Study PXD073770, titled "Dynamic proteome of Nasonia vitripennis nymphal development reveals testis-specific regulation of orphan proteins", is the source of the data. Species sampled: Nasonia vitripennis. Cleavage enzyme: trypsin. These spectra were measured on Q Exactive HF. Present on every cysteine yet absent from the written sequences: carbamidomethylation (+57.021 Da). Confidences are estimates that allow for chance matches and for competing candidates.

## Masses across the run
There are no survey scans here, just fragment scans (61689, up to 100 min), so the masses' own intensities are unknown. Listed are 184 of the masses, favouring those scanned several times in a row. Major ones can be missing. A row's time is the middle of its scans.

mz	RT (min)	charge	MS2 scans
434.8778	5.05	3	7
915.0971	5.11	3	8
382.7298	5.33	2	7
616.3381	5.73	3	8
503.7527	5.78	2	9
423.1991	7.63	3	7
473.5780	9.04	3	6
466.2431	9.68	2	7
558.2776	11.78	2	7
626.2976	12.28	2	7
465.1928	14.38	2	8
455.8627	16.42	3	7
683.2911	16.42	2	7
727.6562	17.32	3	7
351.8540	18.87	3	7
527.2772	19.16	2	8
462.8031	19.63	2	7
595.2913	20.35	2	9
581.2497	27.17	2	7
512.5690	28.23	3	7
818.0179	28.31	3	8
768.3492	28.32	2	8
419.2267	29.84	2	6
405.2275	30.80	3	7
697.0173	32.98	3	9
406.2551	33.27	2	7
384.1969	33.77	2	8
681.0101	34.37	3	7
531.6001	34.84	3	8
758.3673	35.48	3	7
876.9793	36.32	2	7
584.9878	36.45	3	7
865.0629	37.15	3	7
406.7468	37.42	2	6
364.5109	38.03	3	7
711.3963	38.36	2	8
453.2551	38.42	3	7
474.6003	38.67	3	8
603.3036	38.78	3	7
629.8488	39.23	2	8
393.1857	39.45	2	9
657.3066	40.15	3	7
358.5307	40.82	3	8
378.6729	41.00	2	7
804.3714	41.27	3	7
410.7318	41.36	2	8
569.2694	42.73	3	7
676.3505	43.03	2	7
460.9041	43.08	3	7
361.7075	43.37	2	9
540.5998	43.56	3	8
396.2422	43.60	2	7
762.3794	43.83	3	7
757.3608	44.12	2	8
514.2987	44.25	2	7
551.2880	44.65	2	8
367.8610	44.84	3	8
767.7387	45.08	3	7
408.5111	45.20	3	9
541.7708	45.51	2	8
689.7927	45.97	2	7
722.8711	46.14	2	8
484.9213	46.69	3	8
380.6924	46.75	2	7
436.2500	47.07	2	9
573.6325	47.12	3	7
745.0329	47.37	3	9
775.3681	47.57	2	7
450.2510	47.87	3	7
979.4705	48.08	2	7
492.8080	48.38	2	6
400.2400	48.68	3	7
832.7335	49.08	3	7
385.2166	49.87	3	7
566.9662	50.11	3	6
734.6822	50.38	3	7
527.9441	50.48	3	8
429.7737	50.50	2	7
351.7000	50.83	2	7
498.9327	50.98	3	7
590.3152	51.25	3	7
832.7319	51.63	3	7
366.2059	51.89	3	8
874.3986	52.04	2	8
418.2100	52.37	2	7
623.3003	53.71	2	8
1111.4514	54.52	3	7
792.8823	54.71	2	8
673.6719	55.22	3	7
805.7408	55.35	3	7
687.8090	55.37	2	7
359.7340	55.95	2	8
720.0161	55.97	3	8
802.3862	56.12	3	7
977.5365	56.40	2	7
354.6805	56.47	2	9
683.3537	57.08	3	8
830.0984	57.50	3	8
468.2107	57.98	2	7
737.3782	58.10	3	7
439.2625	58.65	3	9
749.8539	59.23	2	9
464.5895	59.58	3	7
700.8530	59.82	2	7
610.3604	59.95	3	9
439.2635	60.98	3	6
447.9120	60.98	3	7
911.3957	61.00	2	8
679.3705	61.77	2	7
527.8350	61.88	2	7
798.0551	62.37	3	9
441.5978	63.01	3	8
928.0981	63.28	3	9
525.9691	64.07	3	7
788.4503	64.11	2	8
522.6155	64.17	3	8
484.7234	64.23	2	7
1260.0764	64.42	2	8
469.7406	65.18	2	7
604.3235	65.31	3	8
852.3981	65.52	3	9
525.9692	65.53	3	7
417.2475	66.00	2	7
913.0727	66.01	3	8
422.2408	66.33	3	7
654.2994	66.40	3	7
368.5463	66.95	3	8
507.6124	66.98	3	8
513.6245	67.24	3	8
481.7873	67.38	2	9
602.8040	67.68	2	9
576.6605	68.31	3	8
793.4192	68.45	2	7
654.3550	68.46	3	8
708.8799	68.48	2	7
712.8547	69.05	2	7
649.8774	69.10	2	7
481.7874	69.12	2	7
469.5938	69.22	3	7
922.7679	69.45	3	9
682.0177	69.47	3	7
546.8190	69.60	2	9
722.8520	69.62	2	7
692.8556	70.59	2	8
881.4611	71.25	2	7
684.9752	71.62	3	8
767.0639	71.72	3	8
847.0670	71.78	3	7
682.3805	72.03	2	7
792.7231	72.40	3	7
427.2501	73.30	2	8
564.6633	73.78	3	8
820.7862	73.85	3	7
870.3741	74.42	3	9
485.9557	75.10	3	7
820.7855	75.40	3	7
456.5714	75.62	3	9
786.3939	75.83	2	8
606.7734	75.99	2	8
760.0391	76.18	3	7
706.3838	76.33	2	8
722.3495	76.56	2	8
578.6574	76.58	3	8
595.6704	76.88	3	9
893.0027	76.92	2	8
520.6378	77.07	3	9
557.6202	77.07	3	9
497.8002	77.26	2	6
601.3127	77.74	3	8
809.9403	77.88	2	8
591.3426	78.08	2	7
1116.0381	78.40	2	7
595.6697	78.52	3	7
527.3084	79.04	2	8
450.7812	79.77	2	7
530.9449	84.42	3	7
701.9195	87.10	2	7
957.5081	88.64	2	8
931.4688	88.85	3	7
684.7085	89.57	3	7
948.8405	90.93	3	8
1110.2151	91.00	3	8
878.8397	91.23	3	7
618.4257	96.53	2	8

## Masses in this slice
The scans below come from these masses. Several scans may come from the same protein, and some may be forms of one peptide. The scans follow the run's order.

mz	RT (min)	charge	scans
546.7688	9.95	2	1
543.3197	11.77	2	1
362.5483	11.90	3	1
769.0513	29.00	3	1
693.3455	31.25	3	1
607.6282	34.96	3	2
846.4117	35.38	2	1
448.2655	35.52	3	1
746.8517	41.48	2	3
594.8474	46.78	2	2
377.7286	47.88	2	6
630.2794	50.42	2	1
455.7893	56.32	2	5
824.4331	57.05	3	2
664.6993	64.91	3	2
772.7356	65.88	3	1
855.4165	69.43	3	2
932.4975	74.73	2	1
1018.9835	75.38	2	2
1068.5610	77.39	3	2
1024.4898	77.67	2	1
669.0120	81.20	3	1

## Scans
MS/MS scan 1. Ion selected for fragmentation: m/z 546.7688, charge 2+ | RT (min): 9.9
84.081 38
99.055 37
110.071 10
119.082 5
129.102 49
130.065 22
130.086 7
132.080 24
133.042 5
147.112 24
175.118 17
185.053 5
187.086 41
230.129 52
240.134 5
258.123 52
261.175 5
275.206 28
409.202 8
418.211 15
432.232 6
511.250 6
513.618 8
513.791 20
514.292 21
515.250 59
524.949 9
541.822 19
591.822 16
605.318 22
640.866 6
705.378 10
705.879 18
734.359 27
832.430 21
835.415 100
Annotation:
y(1)	147.112
y(2)	275.206
y(5)	605.318
y(6)	734.359
y(7)	835.415
y(7)^2+	418.211
y(8)^2+	511.250
b(2)	258.123
y(1)-18	129.102
y(1)-17	130.086
y(7)-18^2+	409.202
a(2)	230.129
imm(K-17)	84.081
Putative IDs:
1) AWTESQDKK: confident, 99%

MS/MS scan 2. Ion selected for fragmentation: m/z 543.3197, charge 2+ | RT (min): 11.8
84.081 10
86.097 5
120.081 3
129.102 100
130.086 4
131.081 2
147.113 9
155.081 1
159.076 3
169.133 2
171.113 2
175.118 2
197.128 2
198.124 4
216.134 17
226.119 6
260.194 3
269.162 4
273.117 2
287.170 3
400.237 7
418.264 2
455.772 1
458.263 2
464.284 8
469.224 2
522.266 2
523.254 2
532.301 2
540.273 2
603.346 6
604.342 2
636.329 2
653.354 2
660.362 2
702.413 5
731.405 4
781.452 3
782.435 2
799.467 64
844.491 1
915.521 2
Annotation:
y(1)	147.113
y(2)	260.194
y(4)	418.264
y(6)	603.346
y(7)	702.413
y(8)	799.467
y(8)^2+	400.237
y(9)^2+	464.284
b(2)	159.076
b(3)	287.170
y(1)-18	129.102
y(1)-17	130.086
y(8)-18	781.452
y(8)-17	782.435
y(9)-17^2+	455.772
b(3)-18	269.162
a(2)	131.081
PV-28 internal	169.133
VA internal	171.113
PV internal	197.128
SK-18 internal	198.124
SK internal	216.134
ANS internal	273.117
PVANSA internal	540.273
imm(K-17)	84.081
imm(L/I)	86.097
Putative IDs:
1) ASKPVANSALK: confident, 99%
Probable co-eluting peptide: ATAIANAAEKK (2+), giving y(6) 660.362, y(7) 731.405, y(8) 844.491, y(9) 915.521

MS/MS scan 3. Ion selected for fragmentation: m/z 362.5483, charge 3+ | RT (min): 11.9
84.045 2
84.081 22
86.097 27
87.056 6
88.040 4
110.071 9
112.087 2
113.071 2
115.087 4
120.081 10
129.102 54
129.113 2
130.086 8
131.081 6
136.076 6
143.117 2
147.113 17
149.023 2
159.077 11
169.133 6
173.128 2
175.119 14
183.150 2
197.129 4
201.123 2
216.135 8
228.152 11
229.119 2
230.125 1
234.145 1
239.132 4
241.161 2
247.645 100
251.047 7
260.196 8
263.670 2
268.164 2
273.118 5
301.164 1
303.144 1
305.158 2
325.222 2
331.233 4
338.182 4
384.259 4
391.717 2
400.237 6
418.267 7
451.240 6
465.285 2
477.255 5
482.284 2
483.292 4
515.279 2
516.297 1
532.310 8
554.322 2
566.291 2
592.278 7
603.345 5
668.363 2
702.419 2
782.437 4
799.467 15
Same neutral mass as scan 2, at another charge and at about the same time. Recurring here: scan 2's b(2), y(1), y(2), y(4), y(6), y(7), y(8) and y(8)^2+.
Annotation:
y(1)	147.113
y(2)	260.196
y(3)	331.233
y(4)	418.267
y(5)	532.310
y(6)	603.345
y(7)	702.419
y(8)	799.467
y(8)^2+	400.237
b(2)	159.077
b(5)	483.292
b(6)	554.322
b(7)	668.363
y(1)-18	129.102
y(1)-17	130.086
y(4)-17^2+	201.123
y(5)-17	515.279
y(8)-17	782.437
y(8)-17^2+	391.717
b(5)-18	465.285
a(2)	131.081
PVA internal	268.164
ANS internal	273.118
KPV internal	325.222
imm(K-17)	84.081
imm(L/I)	86.097
imm(N)	87.056
Putative IDs:
1) ASKPVANSALK: confident, 99%

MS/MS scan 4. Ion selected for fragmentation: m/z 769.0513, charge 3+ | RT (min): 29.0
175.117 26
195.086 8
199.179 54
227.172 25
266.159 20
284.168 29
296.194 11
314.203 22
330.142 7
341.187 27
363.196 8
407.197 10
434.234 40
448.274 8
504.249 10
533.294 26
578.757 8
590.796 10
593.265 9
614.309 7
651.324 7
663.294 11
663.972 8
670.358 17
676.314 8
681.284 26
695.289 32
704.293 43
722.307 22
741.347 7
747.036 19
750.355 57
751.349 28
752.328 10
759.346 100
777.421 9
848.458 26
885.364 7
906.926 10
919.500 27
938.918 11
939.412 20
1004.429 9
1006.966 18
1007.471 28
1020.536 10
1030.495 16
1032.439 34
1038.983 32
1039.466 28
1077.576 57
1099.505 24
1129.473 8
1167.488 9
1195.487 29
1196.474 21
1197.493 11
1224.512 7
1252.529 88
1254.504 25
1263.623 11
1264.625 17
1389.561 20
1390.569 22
Annotation:
y(1)	175.117
y(3)	363.196
y(4)	434.234
y(5)	533.294
y(6)	670.358
y(16)^2+	938.918
y(17)^3+	663.972
y(18)^2+	1038.983
b(2)	227.172
b(3)	314.203
y(10)-17^2+	578.757
b(3)-18	296.194
a(2)	199.179
y(16)^2+ iso1	939.412
Putative IDs:
1) LLSLSEKTEEQNNM(ox)HVASTR as its M+2 isotope: leaning, 80%

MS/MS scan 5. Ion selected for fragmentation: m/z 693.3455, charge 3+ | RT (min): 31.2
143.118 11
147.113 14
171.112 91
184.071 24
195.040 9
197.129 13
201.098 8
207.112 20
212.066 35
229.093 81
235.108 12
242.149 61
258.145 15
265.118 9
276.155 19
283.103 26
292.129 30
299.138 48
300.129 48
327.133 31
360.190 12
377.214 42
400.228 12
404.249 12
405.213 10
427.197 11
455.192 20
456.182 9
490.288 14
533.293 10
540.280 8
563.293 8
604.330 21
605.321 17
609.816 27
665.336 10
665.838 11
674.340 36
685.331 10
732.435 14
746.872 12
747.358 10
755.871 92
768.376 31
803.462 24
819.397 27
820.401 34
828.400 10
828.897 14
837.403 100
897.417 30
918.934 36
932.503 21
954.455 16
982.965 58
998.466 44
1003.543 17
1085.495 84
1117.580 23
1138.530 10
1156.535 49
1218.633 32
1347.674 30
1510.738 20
Annotation:
y(1)	147.113
y(2)	276.155
y(3)	404.249
y(4)	533.293
y(5)	604.330
y(7)	803.462
y(8)	932.503
y(9)	1003.543
y(10)	1117.580
y(11)	1218.633
y(11)^2+	609.816
y(12)	1347.674
y(12)^2+	674.340
y(13)	1510.738
y(13)^2+	755.871
y(14)^2+	837.403
y(15)^2+	918.934
y(16)^2+	954.455
y(17)^2+	982.965
b(2)	171.112
b(3)	242.149
b(4)	405.213
y(2)-18	258.145
y(12)-18^2+	665.336
y(13)-18^2+	746.872
y(13)-17^2+	747.358
y(14)-18^2+	828.400
a(2)	143.118
AY-28 internal	207.112
AY internal	235.108
GAY internal	292.129
YY-28 internal	299.138
YY internal	327.133
GAYY internal	455.192
y(12)-18^2+ iso1	665.838
y(14)-18^2+ iso1	828.897
Putative IDs:
1) IGAYYYETNAEAKAEKEK: fairly confident, 90%
Probable co-eluting peptide: NNASTEYDLTEK (2+), giving b(2) 229.093, b(3) 300.129, y(4) 490.288, y(6) 768.376, y(7) 897.417, y(8) 998.466, y(9) 1085.495, y(10) 1156.535

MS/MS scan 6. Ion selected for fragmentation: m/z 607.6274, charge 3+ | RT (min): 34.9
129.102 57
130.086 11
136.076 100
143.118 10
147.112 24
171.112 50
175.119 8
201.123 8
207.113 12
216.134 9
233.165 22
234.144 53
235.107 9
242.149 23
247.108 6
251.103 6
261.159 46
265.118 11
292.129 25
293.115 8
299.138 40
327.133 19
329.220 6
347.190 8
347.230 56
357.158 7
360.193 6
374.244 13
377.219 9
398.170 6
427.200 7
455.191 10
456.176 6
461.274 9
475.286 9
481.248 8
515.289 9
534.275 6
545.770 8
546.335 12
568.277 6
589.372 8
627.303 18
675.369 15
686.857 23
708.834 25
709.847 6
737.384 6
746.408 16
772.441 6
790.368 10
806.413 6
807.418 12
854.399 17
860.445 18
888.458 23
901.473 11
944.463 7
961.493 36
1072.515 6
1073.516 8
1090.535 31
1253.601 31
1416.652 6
Relative to scan 5, this peptide measures about 257.15 Da lighter. Recurring here: scan 5's b(2), b(3) and y(1). Moved by the same mass, divided by the ion's charge: scan 5's y(10) to 860.445 (y(8) here), y(11) to 961.493 (y(9) here), y(11)^2+ to 481.248 (y(9)^2+ here), y(12) to 1090.535 (y(10) here), y(12)^2+ to 545.770 (y(10)^2+ here).
Annotation:
y(1)	147.112
y(3)	347.190
y(4)	475.286
y(6)	675.369
y(7)	746.408
y(8)	860.445
y(9)	961.493
y(9)^2+	481.248
y(10)	1090.535
y(10)^2+	545.770
y(11)	1253.601
y(11)^2+	627.303
y(12)	1416.652
y(12)^2+	708.834
y(13)^2+	790.368
y(15)^2+	854.399
b(2)	171.112
b(3)	242.149
b(5)	568.277
y(1)-18	129.102
y(1)-17	130.086
y(9)-17	944.463
y(10)-18	1072.515
y(10)-17	1073.516
a(2)	143.118
AY-28 internal	207.113
AY internal	235.107
YE-28 internal	265.118
GAY internal	292.129
YE internal	293.115
YY-28 internal	299.138
YY internal	327.133
AYY internal	398.170
GAYY internal	455.191
YYE internal	456.176
imm(Y)	136.076
Putative IDs:
1) IGAYYYETNAEAKAEK: confident, 99%

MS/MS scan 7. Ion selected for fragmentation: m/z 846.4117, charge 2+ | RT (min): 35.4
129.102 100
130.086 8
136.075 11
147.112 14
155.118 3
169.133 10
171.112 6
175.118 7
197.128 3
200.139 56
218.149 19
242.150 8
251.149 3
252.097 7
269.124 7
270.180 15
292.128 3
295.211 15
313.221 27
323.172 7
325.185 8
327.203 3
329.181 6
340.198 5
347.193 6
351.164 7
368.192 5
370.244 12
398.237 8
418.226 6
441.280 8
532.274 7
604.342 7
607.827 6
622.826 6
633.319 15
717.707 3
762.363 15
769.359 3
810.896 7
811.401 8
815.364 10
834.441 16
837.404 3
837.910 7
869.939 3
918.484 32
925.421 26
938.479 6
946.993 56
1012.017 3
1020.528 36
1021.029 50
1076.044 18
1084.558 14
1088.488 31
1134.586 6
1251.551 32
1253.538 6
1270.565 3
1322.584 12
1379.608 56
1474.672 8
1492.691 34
Annotation:
y(1)	147.112
y(2)	218.149
y(3)	347.193
y(4)	418.226
y(5)	532.274
y(6)	633.319
y(7)	762.363
y(8)	925.421
y(9)	1088.488
y(10)	1251.551
y(11)	1322.584
y(12)	1379.608
y(13)	1492.691
y(14)^2+	810.896
b(2)	200.139
b(3)	313.221
b(4)	370.244
b(5)	441.280
b(6)	604.342
b(13)	1474.672
y(1)-18	129.102
y(1)-17	130.086
y(3)-18	329.181
b(3)-18	295.211
parent-18^2+	837.404
parent-17^2+	837.910
IG internal	171.112
IGA internal	242.150
GAY internal	292.128
imm(Y)	136.075
y(14)^2+ iso1	811.401
Putative IDs:
1) AKIGAYYYETNAEAK: fairly confident, 90%

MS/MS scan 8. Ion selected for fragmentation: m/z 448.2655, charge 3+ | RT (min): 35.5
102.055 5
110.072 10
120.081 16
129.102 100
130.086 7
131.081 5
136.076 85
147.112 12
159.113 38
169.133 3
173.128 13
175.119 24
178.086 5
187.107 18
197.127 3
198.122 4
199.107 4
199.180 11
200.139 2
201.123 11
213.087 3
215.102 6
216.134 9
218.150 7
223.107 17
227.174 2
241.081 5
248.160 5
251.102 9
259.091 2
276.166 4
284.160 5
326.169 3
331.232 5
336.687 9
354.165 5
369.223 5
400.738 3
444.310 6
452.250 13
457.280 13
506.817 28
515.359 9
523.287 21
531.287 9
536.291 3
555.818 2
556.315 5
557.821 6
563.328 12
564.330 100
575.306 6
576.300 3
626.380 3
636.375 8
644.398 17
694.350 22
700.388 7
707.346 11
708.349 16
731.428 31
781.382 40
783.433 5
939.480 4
Annotation:
y(1)	175.119
y(3)	444.310
y(6)^2+	400.738
y(7)^2+	457.280
y(8)^2+	506.817
y(9)^2+	564.330
b(2)	216.134
y(4)-17	556.315
y(9)-17^2+	555.818
b(2)-18	198.122
b(2)-17	199.107
imm(E)	102.055
Putative IDs:
1) SKDVLNLEIRR: confident, 99%

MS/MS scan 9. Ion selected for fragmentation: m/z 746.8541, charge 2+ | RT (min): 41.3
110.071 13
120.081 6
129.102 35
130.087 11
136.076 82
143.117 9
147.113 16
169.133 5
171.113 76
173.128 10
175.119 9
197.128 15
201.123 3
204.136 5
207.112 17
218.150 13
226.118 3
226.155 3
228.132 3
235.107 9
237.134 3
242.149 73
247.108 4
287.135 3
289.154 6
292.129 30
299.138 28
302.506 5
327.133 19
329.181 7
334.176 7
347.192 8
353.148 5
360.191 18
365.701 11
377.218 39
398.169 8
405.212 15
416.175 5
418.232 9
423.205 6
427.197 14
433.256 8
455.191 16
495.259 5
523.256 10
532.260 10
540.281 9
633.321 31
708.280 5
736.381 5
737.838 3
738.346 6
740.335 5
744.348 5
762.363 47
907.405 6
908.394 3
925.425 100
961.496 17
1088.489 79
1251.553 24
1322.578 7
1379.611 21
Relative to scan 7, the neutral mass is about 199.12 Da lighter. The peaks in common include scan 7's y(4), y(6), y(7), y(8), y(9), y(10), y(11) and y(12).
Annotation:
y(1)	147.113
y(2)	218.150
y(3)	347.192
y(4)	418.232
y(6)	633.321
y(7)	762.363
y(8)	925.425
y(9)	1088.489
y(10)	1251.553
y(11)	1322.578
y(12)	1379.611
b(2)	171.113
b(3)	242.149
b(4)	405.212
y(1)-18	129.102
y(1)-17	130.087
y(2)-17	201.123
y(3)-18	329.181
y(7)-18	744.348
y(8)-17	908.394
a(2)	143.117
a(4)	377.218
AY-28 internal	207.112
AY internal	235.107
TNA internal	287.135
GAY internal	292.129
YY-28 internal	299.138
YY internal	327.133
AYY internal	398.169
ETNA internal	416.175
GAYY internal	455.191
imm(Y)	136.076
Putative IDs:
1) IGAYYYETNAEAK: confident, 99%

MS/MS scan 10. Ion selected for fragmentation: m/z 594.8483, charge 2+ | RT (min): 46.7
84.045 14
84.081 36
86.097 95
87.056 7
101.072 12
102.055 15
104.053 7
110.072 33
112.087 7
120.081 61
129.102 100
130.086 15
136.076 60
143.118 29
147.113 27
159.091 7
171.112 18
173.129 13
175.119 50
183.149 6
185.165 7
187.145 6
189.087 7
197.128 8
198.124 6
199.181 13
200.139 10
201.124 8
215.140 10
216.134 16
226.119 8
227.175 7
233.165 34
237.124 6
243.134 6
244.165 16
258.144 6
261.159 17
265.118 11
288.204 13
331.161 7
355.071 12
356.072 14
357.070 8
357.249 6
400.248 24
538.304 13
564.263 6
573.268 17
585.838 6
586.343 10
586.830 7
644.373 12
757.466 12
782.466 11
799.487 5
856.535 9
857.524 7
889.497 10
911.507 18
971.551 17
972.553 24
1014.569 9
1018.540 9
Annotation:
y(1)	175.119
y(2)	288.204
y(5)	644.373
y(8)	971.551
b(2)	216.134
b(3)	331.161
b(2)-18	198.124
imm(E-18)	84.045
imm(K-17)	84.081
imm(L/I)	86.097
imm(N)	87.056
imm(E)	102.055
imm(R-17)	112.087
y(8) iso1	972.553
Putative IDs:
1) SKDVLNLEIR as its M+2 isotope: fairly confident, 90%

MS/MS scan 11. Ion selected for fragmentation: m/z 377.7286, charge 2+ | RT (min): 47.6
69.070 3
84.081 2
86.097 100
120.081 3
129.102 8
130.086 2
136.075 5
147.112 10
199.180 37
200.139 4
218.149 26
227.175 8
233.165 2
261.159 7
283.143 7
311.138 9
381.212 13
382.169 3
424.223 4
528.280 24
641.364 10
Annotation: no ion series assigned
Putative IDs: unknown

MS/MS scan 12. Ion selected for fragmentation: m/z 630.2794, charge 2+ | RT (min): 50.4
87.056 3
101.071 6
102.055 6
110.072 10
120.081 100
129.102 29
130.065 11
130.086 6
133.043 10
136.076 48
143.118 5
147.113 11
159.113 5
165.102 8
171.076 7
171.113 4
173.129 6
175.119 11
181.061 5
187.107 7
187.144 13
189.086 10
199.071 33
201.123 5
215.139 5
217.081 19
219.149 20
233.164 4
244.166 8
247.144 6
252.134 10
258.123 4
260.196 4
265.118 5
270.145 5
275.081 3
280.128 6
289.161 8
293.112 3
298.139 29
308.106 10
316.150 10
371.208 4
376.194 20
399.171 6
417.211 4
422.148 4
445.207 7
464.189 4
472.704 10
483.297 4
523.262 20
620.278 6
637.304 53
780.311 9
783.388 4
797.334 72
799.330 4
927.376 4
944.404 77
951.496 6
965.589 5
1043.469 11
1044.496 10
Annotation:
y(1)	175.119
y(2)	289.161
y(3)	376.194
y(4)	523.262
y(5)	637.304
y(6)	797.334
y(6)^2+	399.171
y(7)	944.404
y(7)^2+	472.704
y(8)	1043.469
b(2)	217.081
b(3)	316.150
y(5)-17	620.278
y(6)-17	780.311
y(7)-17	927.376
y(7)-17^2+	464.189
b(2)-18	199.071
b(3)-18	298.139
b(4)-18	445.207
a(1)	102.055
a(2)	189.086
SV-28 internal	159.113
SV internal	187.107
VF-28 internal	219.149
VF internal	247.144
CN internal	275.081
FC internal	308.106
FCN internal	422.148
imm(N)	87.056
imm(F)	120.081
imm(C(cam))	133.043
Putative IDs:
1) ESVFCNFSNR: confident, 99%

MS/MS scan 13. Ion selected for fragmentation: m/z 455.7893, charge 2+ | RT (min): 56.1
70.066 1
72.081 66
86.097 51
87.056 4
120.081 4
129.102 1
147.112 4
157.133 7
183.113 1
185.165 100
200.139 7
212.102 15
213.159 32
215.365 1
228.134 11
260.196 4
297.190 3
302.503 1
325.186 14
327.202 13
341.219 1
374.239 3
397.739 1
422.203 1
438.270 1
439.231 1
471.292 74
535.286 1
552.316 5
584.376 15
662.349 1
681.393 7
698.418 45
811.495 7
Annotation:
y(1)	147.112
y(2)	260.196
y(3)	374.239
y(4)	471.292
y(5)	584.376
y(6)	698.418
y(7)	811.495
b(2)	213.159
b(3)	327.202
y(1)-18	129.102
y(6)-17	681.393
y(7)-17^2+	397.739
a(2)	185.165
LN-28 internal	200.139
PN internal	212.102
LN internal	228.134
NLP internal	325.186
LNL internal	341.219
LNLP internal	438.270
NLPN internal	439.231
imm(P)	70.066
imm(V)	72.081
imm(L/I)	86.097
imm(N)	87.056
Putative IDs:
1) VLNLPNIK: confident, 99%

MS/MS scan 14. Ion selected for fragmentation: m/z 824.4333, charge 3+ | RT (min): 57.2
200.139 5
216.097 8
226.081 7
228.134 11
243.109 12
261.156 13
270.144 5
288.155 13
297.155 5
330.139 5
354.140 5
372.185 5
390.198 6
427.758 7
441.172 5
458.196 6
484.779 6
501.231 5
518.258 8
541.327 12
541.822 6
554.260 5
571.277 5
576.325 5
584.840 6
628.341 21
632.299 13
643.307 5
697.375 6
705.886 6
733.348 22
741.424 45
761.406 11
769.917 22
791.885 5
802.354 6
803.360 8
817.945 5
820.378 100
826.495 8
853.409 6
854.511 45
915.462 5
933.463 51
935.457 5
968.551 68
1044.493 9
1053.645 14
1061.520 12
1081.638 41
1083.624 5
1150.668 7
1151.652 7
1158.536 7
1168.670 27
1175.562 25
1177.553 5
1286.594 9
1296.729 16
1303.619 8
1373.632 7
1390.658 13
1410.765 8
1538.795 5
Annotation:
y(2)	261.156
y(3)	390.198
y(4)	518.258
y(5)	632.299
y(6)	733.348
y(7)	820.378
y(8)	933.463
y(9)	1061.520
y(10)	1175.562
y(11)	1303.619
y(12)	1390.658
b(5)	628.341
b(6)	741.424
b(7)	854.511
b(7)^2+	427.758
b(8)	968.551
b(8)^2+	484.779
b(9)	1081.638
b(9)^2+	541.327
b(10)	1168.670
b(10)^2+	584.840
b(11)	1296.729
b(12)	1410.765
b(12)^2+	705.886
b(13)^2+	769.917
y(3)-18	372.185
y(4)-17	501.231
y(7)-17	803.360
y(9)-17	1044.493
y(10)-17	1158.536
y(11)-17	1286.594
y(11)-18^2+	643.307
y(12)-17	1373.632
b(10)-18	1150.668
b(10)-17^2+	576.325
b(12)-17^2+	697.375
b(13)-17^2+	761.406
b(14)-17^2+	817.945
a(9)	1053.645
LN-28 internal	200.139
SQ internal	216.097
LN internal	228.134
QN internal	243.109
SQN internal	330.139
SQNQ internal	458.196
Putative IDs:
1) RLQTELLNLSQNQISTNQENK: confident, 99%

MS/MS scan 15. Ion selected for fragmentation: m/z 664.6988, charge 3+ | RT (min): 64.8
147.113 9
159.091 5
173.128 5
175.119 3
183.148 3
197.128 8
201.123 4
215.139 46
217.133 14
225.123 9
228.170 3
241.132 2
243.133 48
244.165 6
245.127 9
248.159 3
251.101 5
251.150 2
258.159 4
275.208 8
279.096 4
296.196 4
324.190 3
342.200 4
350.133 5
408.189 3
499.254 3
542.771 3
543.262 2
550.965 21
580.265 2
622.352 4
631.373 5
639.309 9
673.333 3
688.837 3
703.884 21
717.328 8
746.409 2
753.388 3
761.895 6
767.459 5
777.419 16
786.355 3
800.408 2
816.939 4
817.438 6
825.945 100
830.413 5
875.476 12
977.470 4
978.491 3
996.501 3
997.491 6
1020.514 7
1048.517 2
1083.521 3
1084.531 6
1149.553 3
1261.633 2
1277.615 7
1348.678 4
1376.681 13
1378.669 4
Annotation:
y(1)	147.113
y(2)	275.208
y(5)	631.373
y(6)	746.409
y(10)^2+	622.352
y(11)^2+	703.884
y(12)^2+	777.419
y(13)^2+	825.945
y(13)^3+	550.965
y(14)^2+	875.476
b(2)	243.133
b(3)	342.200
y(13)-18^2+	816.939
y(13)-17^2+	817.438
b(2)-18	225.123
b(3)-18	324.190
a(2)	215.139
VP internal	197.128
PF-28 internal	217.133
VK internal	228.170
PF internal	245.127
PFY internal	408.189
Putative IDs:
1) ELVPFYVERLDEQVKK: confident, 99%

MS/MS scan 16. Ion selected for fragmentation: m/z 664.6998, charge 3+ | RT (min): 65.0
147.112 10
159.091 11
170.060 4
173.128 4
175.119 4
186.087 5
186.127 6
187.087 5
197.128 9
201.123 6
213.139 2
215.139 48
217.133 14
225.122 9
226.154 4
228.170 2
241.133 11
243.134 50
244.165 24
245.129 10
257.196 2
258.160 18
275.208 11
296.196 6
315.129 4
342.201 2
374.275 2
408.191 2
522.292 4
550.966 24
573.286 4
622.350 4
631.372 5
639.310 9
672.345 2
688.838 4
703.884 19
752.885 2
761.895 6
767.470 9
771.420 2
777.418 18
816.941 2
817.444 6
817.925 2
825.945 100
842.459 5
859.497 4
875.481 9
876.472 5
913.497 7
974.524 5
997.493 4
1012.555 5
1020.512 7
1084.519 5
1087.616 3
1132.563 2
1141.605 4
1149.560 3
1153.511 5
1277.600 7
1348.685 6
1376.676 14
The same precursor as scan 15 and at about the same time. The peaks in common include scan 15's y(2), y(5), y(10)^2+, y(11)^2+, y(12)^2+, y(13)^2+, y(13)^3+ and y(14)^2+.
Annotation:
y(1)	147.112
y(2)	275.208
y(3)	374.275
y(5)	631.372
y(7)	859.497
y(10)^2+	622.350
y(11)^2+	703.884
y(12)^2+	777.418
y(13)^2+	825.945
y(13)^3+	550.966
y(14)^2+	875.481
b(2)	243.134
b(3)	342.201
y(2)-18	257.196
y(7)-17	842.459
y(13)-18^2+	816.941
b(2)-18	225.122
b(11)-18^2+	672.345
a(2)	215.139
VP internal	197.128
PF-28 internal	217.133
VK internal	228.170
PF internal	245.129
PFY internal	408.191
Putative IDs:
1) ELVPFYVERLDEQVKK: confident, 99%

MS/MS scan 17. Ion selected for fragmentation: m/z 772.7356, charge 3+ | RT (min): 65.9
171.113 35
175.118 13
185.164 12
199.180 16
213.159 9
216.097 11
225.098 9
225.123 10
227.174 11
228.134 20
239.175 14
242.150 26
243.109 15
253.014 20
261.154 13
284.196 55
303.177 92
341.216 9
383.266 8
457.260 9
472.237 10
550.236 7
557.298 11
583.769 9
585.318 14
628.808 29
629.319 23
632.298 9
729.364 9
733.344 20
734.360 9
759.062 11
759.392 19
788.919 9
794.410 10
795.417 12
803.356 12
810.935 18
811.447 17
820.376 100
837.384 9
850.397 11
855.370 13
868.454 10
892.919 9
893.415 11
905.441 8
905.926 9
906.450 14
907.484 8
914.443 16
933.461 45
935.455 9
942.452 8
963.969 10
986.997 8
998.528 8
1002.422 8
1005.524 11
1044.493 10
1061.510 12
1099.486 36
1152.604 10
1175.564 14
Annotation:
y(2)	261.154
y(5)	632.298
y(6)	733.344
y(7)	820.376
y(8)	933.461
y(9)	1061.510
y(10)	1175.564
y(17)^2+	986.997
b(2)	242.150
b(4)	472.237
b(5)	585.318
y(7)-17	803.356
y(9)-17	1044.493
b(2)-17	225.123
b(7)-17	795.417
LLN internal	341.216
Putative IDs:
1) LQTELLNLSQNQISTNQENK as its M+1 isotope: confident, 98%

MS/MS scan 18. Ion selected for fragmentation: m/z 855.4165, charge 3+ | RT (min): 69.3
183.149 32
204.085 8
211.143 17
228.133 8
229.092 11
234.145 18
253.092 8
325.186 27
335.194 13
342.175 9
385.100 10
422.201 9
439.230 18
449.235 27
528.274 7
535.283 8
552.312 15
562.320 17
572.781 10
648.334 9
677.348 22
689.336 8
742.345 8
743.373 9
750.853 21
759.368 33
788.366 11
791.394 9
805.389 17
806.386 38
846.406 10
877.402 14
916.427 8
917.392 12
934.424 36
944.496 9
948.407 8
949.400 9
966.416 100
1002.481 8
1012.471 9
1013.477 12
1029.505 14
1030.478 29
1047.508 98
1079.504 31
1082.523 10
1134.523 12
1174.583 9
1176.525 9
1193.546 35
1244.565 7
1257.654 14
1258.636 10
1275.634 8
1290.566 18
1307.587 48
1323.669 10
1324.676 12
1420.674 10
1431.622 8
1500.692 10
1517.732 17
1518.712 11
Annotation:
y(2)	234.145
y(3)	335.194
y(4)	449.235
y(5)	562.320
y(6)	677.348
y(7)	806.386
y(8)	966.416
y(9)	1079.504
y(10)	1193.546
y(11)	1307.587
y(12)	1420.674
y(13)	1517.732
y(13)^2+	759.368
b(5)	528.274
b(7)	805.389
b(8)	934.424
b(9)	1047.508
b(10)^2+	572.781
b(11)	1257.654
b(13)^2+	743.373
y(8)-18	948.407
y(8)-17	949.400
y(10)-17	1176.525
y(11)-17	1290.566
y(13)-17	1500.692
y(13)-17^2+	750.853
b(7)-17	788.366
b(8)-18	916.427
b(8)-17	917.392
b(9)-18	1029.505
b(9)-17	1030.478
b(14)-17^2+	791.394
LP-28 internal	183.149
LP internal	211.143
IN internal	228.133
NN internal	229.092
PIN internal	325.186
INN internal	342.175
PINN internal	439.230
PINNL internal	552.312
Putative IDs:
1) GLDNKNYELPINNLCEDINTSK: confident, 99%

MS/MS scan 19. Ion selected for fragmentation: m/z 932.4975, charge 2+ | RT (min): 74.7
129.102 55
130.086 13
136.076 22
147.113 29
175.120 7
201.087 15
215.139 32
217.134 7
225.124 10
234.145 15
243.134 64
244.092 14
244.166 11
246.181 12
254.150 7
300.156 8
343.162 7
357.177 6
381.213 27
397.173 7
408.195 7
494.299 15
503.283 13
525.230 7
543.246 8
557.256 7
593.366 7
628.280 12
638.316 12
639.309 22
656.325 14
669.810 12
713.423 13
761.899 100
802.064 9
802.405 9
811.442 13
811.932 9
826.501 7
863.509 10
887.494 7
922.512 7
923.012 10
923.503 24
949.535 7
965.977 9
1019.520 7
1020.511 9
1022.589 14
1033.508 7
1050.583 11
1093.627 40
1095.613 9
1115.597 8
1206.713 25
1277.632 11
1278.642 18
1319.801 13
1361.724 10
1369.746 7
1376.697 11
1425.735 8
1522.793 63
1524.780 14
Relative to scan 15, this peptide measures about 128.09 Da lighter. Shared peaks include that scan's b(2) and y(1). Moved by the same mass, divided by the ion's charge: scan 15's y(5) to 503.283 (y(4) here), y(13)^2+ to 761.899 (y(12)^2+ here).
Annotation:
y(1)	147.113
y(2)	246.181
y(4)	503.283
y(7)	887.494
y(9)	1115.597
y(11)	1425.735
y(12)	1522.793
y(12)^2+	761.899
b(2)	243.134
y(1)-18	129.102
y(1)-17	130.086
b(2)-18	225.124
a(2)	215.139
EQV internal	357.177
PFY internal	408.195
imm(Y)	136.076
Putative IDs:
1) ELVPFYVERLDEQVK: confident, 99%

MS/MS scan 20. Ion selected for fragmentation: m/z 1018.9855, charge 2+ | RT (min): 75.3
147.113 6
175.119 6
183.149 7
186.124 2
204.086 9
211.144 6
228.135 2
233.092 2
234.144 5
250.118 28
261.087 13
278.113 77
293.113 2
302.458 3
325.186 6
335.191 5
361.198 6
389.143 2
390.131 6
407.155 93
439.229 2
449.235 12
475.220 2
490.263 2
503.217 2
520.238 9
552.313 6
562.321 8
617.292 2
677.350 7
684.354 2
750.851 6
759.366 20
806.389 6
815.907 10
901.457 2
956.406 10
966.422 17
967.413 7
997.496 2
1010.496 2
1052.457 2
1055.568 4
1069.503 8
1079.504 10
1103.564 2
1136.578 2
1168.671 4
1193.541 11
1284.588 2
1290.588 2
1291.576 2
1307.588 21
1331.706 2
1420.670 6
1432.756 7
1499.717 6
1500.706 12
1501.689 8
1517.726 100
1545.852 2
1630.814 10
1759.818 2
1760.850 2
Relative to scan 18, the neutral mass is about 527.27 Da lighter. The peaks in common include that scan's y(7), y(8), y(9), y(10), y(11), y(12), y(13) and y(13)^2+. Shifted by that mass: scan 18's b(7) to 278.113 (b(2) here), b(8) to 407.155 (b(3) here), b(9) to 520.238 (b(4) here).
Annotation:
y(1)	147.113
y(2)	234.144
y(3)	335.191
y(4)	449.235
y(5)	562.321
y(6)	677.350
y(7)	806.389
y(8)	966.422
y(9)	1079.504
y(10)	1193.541
y(11)	1307.588
y(12)	1420.670
y(13)	1517.726
y(13)^2+	759.366
y(14)	1630.814
y(14)^2+	815.907
b(2)	278.113
b(3)	407.155
b(4)	520.238
b(5)	617.292
y(13)-18	1499.717
y(13)-17	1500.706
y(13)-17^2+	750.851
b(2)-17	261.087
b(3)-18	389.143
b(3)-17	390.131
b(4)-17	503.217
a(2)	250.118
LP-28 internal	183.149
LP internal	211.144
IN internal	228.135
YE internal	293.113
PIN internal	325.186
PINN internal	439.229
PINNL internal	552.313
Putative IDs:
1) NYELPINNLCEDINTSK: confident, 99%

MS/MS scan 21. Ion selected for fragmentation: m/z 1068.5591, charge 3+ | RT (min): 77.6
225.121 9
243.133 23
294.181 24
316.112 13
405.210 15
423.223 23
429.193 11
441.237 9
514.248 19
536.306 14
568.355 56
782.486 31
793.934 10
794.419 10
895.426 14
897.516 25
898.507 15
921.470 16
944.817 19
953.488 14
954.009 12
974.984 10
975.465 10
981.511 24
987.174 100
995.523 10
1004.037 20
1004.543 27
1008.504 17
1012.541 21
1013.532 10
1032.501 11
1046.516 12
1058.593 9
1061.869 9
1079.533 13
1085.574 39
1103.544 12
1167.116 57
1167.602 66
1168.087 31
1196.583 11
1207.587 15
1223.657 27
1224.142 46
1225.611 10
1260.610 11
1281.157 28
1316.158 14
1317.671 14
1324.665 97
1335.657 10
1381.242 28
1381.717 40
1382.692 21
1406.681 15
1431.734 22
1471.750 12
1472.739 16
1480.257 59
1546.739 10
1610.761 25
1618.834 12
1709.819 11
Annotation: no ion series assigned
Putative IDs: unknown
Seems to contain ions of: ELPTISDLYYTYRPINHLDDTIPPARK (3+), giving b(2) 243.133, b(4) 441.237, y(5) 568.355, y(7) 782.486, y(8) 897.516, y(9) 1012.541

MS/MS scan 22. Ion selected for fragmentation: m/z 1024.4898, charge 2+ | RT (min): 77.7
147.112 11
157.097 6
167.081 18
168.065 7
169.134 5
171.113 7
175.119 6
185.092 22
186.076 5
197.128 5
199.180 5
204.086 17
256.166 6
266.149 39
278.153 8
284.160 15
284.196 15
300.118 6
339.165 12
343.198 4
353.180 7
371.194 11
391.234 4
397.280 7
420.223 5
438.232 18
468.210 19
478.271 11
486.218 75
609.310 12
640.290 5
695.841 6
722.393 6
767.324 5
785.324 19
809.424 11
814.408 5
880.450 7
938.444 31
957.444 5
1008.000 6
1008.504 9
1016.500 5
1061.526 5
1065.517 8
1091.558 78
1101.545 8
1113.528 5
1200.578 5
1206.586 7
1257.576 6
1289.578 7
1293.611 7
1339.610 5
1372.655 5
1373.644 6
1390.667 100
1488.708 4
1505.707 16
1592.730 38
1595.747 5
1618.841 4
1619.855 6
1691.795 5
Annotation:
y(1)	147.112
y(2)	278.153
y(3)	391.234
y(4)	478.271
y(5)	609.310
y(6)	722.393
y(7)	809.424
y(10)	1091.558
y(11)	1206.586
y(12)	1293.611
y(13)	1390.667
y(13)^2+	695.841
y(14)	1505.707
y(15)	1592.730
y(16)	1691.795
y(18)^2+	938.444
y(13)-18	1372.655
y(13)-17	1373.644
b(4)-18	339.165
b(5)-18	438.232
b(7)-18	640.290
PS-28 internal	157.097
PS-18 internal	167.081
PS internal	185.092
PSV-18 internal	266.149
PSV internal	284.160
SDP internal	300.118
PSVS internal	371.194
PSVSD internal	486.218
Putative IDs:
1) ATPSVSDPSDPNASLMSLMK: confident, 99%

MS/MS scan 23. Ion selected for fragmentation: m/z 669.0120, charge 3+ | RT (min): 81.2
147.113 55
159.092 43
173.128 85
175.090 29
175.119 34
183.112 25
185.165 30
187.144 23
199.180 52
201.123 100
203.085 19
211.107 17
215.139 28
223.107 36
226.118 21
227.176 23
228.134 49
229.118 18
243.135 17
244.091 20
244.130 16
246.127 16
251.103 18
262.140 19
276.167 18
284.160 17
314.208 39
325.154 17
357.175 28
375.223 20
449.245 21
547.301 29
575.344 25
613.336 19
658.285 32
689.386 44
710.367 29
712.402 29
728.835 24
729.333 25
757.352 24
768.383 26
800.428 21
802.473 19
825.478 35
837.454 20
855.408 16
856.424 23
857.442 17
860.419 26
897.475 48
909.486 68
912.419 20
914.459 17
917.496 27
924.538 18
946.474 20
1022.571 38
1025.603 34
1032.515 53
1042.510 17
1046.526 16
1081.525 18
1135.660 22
Annotation:
y(1)	147.113
y(2)	262.140
y(3)	375.223
y(5)	575.344
y(6)	689.386
y(7)	802.473
y(8)	917.496
y(9)	1032.515
y(13)^2+	768.383
y(16)^2+	946.474
b(2)	228.134
b(3)	357.175
b(7)	860.419
y(2)-18	244.130
b(2)-17	211.107
SLL internal	314.208
Putative IDs:
1) INEIKM(ox)DIDDLNSLLDK: confident, 99%

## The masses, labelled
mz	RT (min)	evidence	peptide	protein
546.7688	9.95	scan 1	AWTESQDKK	Calcyclin-binding protein (A0A7M7HEU3)
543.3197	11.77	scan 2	ASKPVANSALK	Calcyclin-binding protein (A0A7M7HEU3)
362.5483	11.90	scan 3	ASKPVANSALK	Calcyclin-binding protein (A0A7M7HEU3)
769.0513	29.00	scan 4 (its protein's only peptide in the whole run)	LLSLSEKTEEQNNM(ox)HVASTR as its M+2 isotope (uncertain)	Chitin-binding type-2 domain-containing protein (A0A7M7R2G8), if the peptide is right (rests on one peptide)
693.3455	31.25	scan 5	IGAYYYETNAEAKAEKEK	glutathione transferase (A0A7M7TEH3)
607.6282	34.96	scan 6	IGAYYYETNAEAKAEK	glutathione transferase (A0A7M7TEH3)
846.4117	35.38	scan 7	AKIGAYYYETNAEAK	glutathione transferase (A0A7M7TEH3)
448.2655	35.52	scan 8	SKDVLNLEIRR	Calcyclin-binding protein (A0A7M7HEU3)
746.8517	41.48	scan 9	IGAYYYETNAEAK	glutathione transferase (A0A7M7TEH3)
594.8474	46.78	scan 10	SKDVLNLEIR as its M+2 isotope	Calcyclin-binding protein (A0A7M7HEU3)
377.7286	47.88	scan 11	unknown	-
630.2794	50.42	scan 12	ESVFCNFSNR	Calcyclin-binding protein (A0A7M7HEU3)
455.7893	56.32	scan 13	VLNLPNIK	glutathione transferase (A0A7M7TEH3)
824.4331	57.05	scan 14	RLQTELLNLSQNQISTNQENK	Calcyclin-binding protein (A0A7M7HEU3)
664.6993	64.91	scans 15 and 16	ELVPFYVERLDEQVKK	glutathione transferase (A0A7M7TEH3)
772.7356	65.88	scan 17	LQTELLNLSQNQISTNQENK as its M+1 isotope	Calcyclin-binding protein (A0A7M7HEU3)
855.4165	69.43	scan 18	GLDNKNYELPINNLCEDINTSK	Calcyclin-binding protein (A0A7M7HEU3)
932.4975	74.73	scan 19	ELVPFYVERLDEQVK	glutathione transferase (A0A7M7TEH3)
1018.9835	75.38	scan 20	NYELPINNLCEDINTSK	Calcyclin-binding protein (A0A7M7HEU3)
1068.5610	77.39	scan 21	unknown	-
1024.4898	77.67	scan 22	ATPSVSDPSDPNASLMSLMK	Calcyclin-binding protein (A0A7M7HEU3)
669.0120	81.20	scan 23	INEIKM(ox)DIDDLNSLLDK	Calcyclin-binding protein (A0A7M7HEU3)

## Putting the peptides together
- Scans 1, 2, 3, 8, 10, 12, 14, 17, 18, 20, 22 and 23: 11 peptides of Calcyclin-binding protein (103317197, A0A7M7HEU3). These scans cover residues 5-21, 27-68, 101-110, 118-139, 176-195 and 212-220 of its 229 residues.
- Scans 5, 6, 7, 9, 13, 15, 16 and 19: 7 peptides of glutathione transferase (100115470, A0A7M7TEH3). These scans cover residues 100-119, 123-138 and 184-191 of its 202 residues.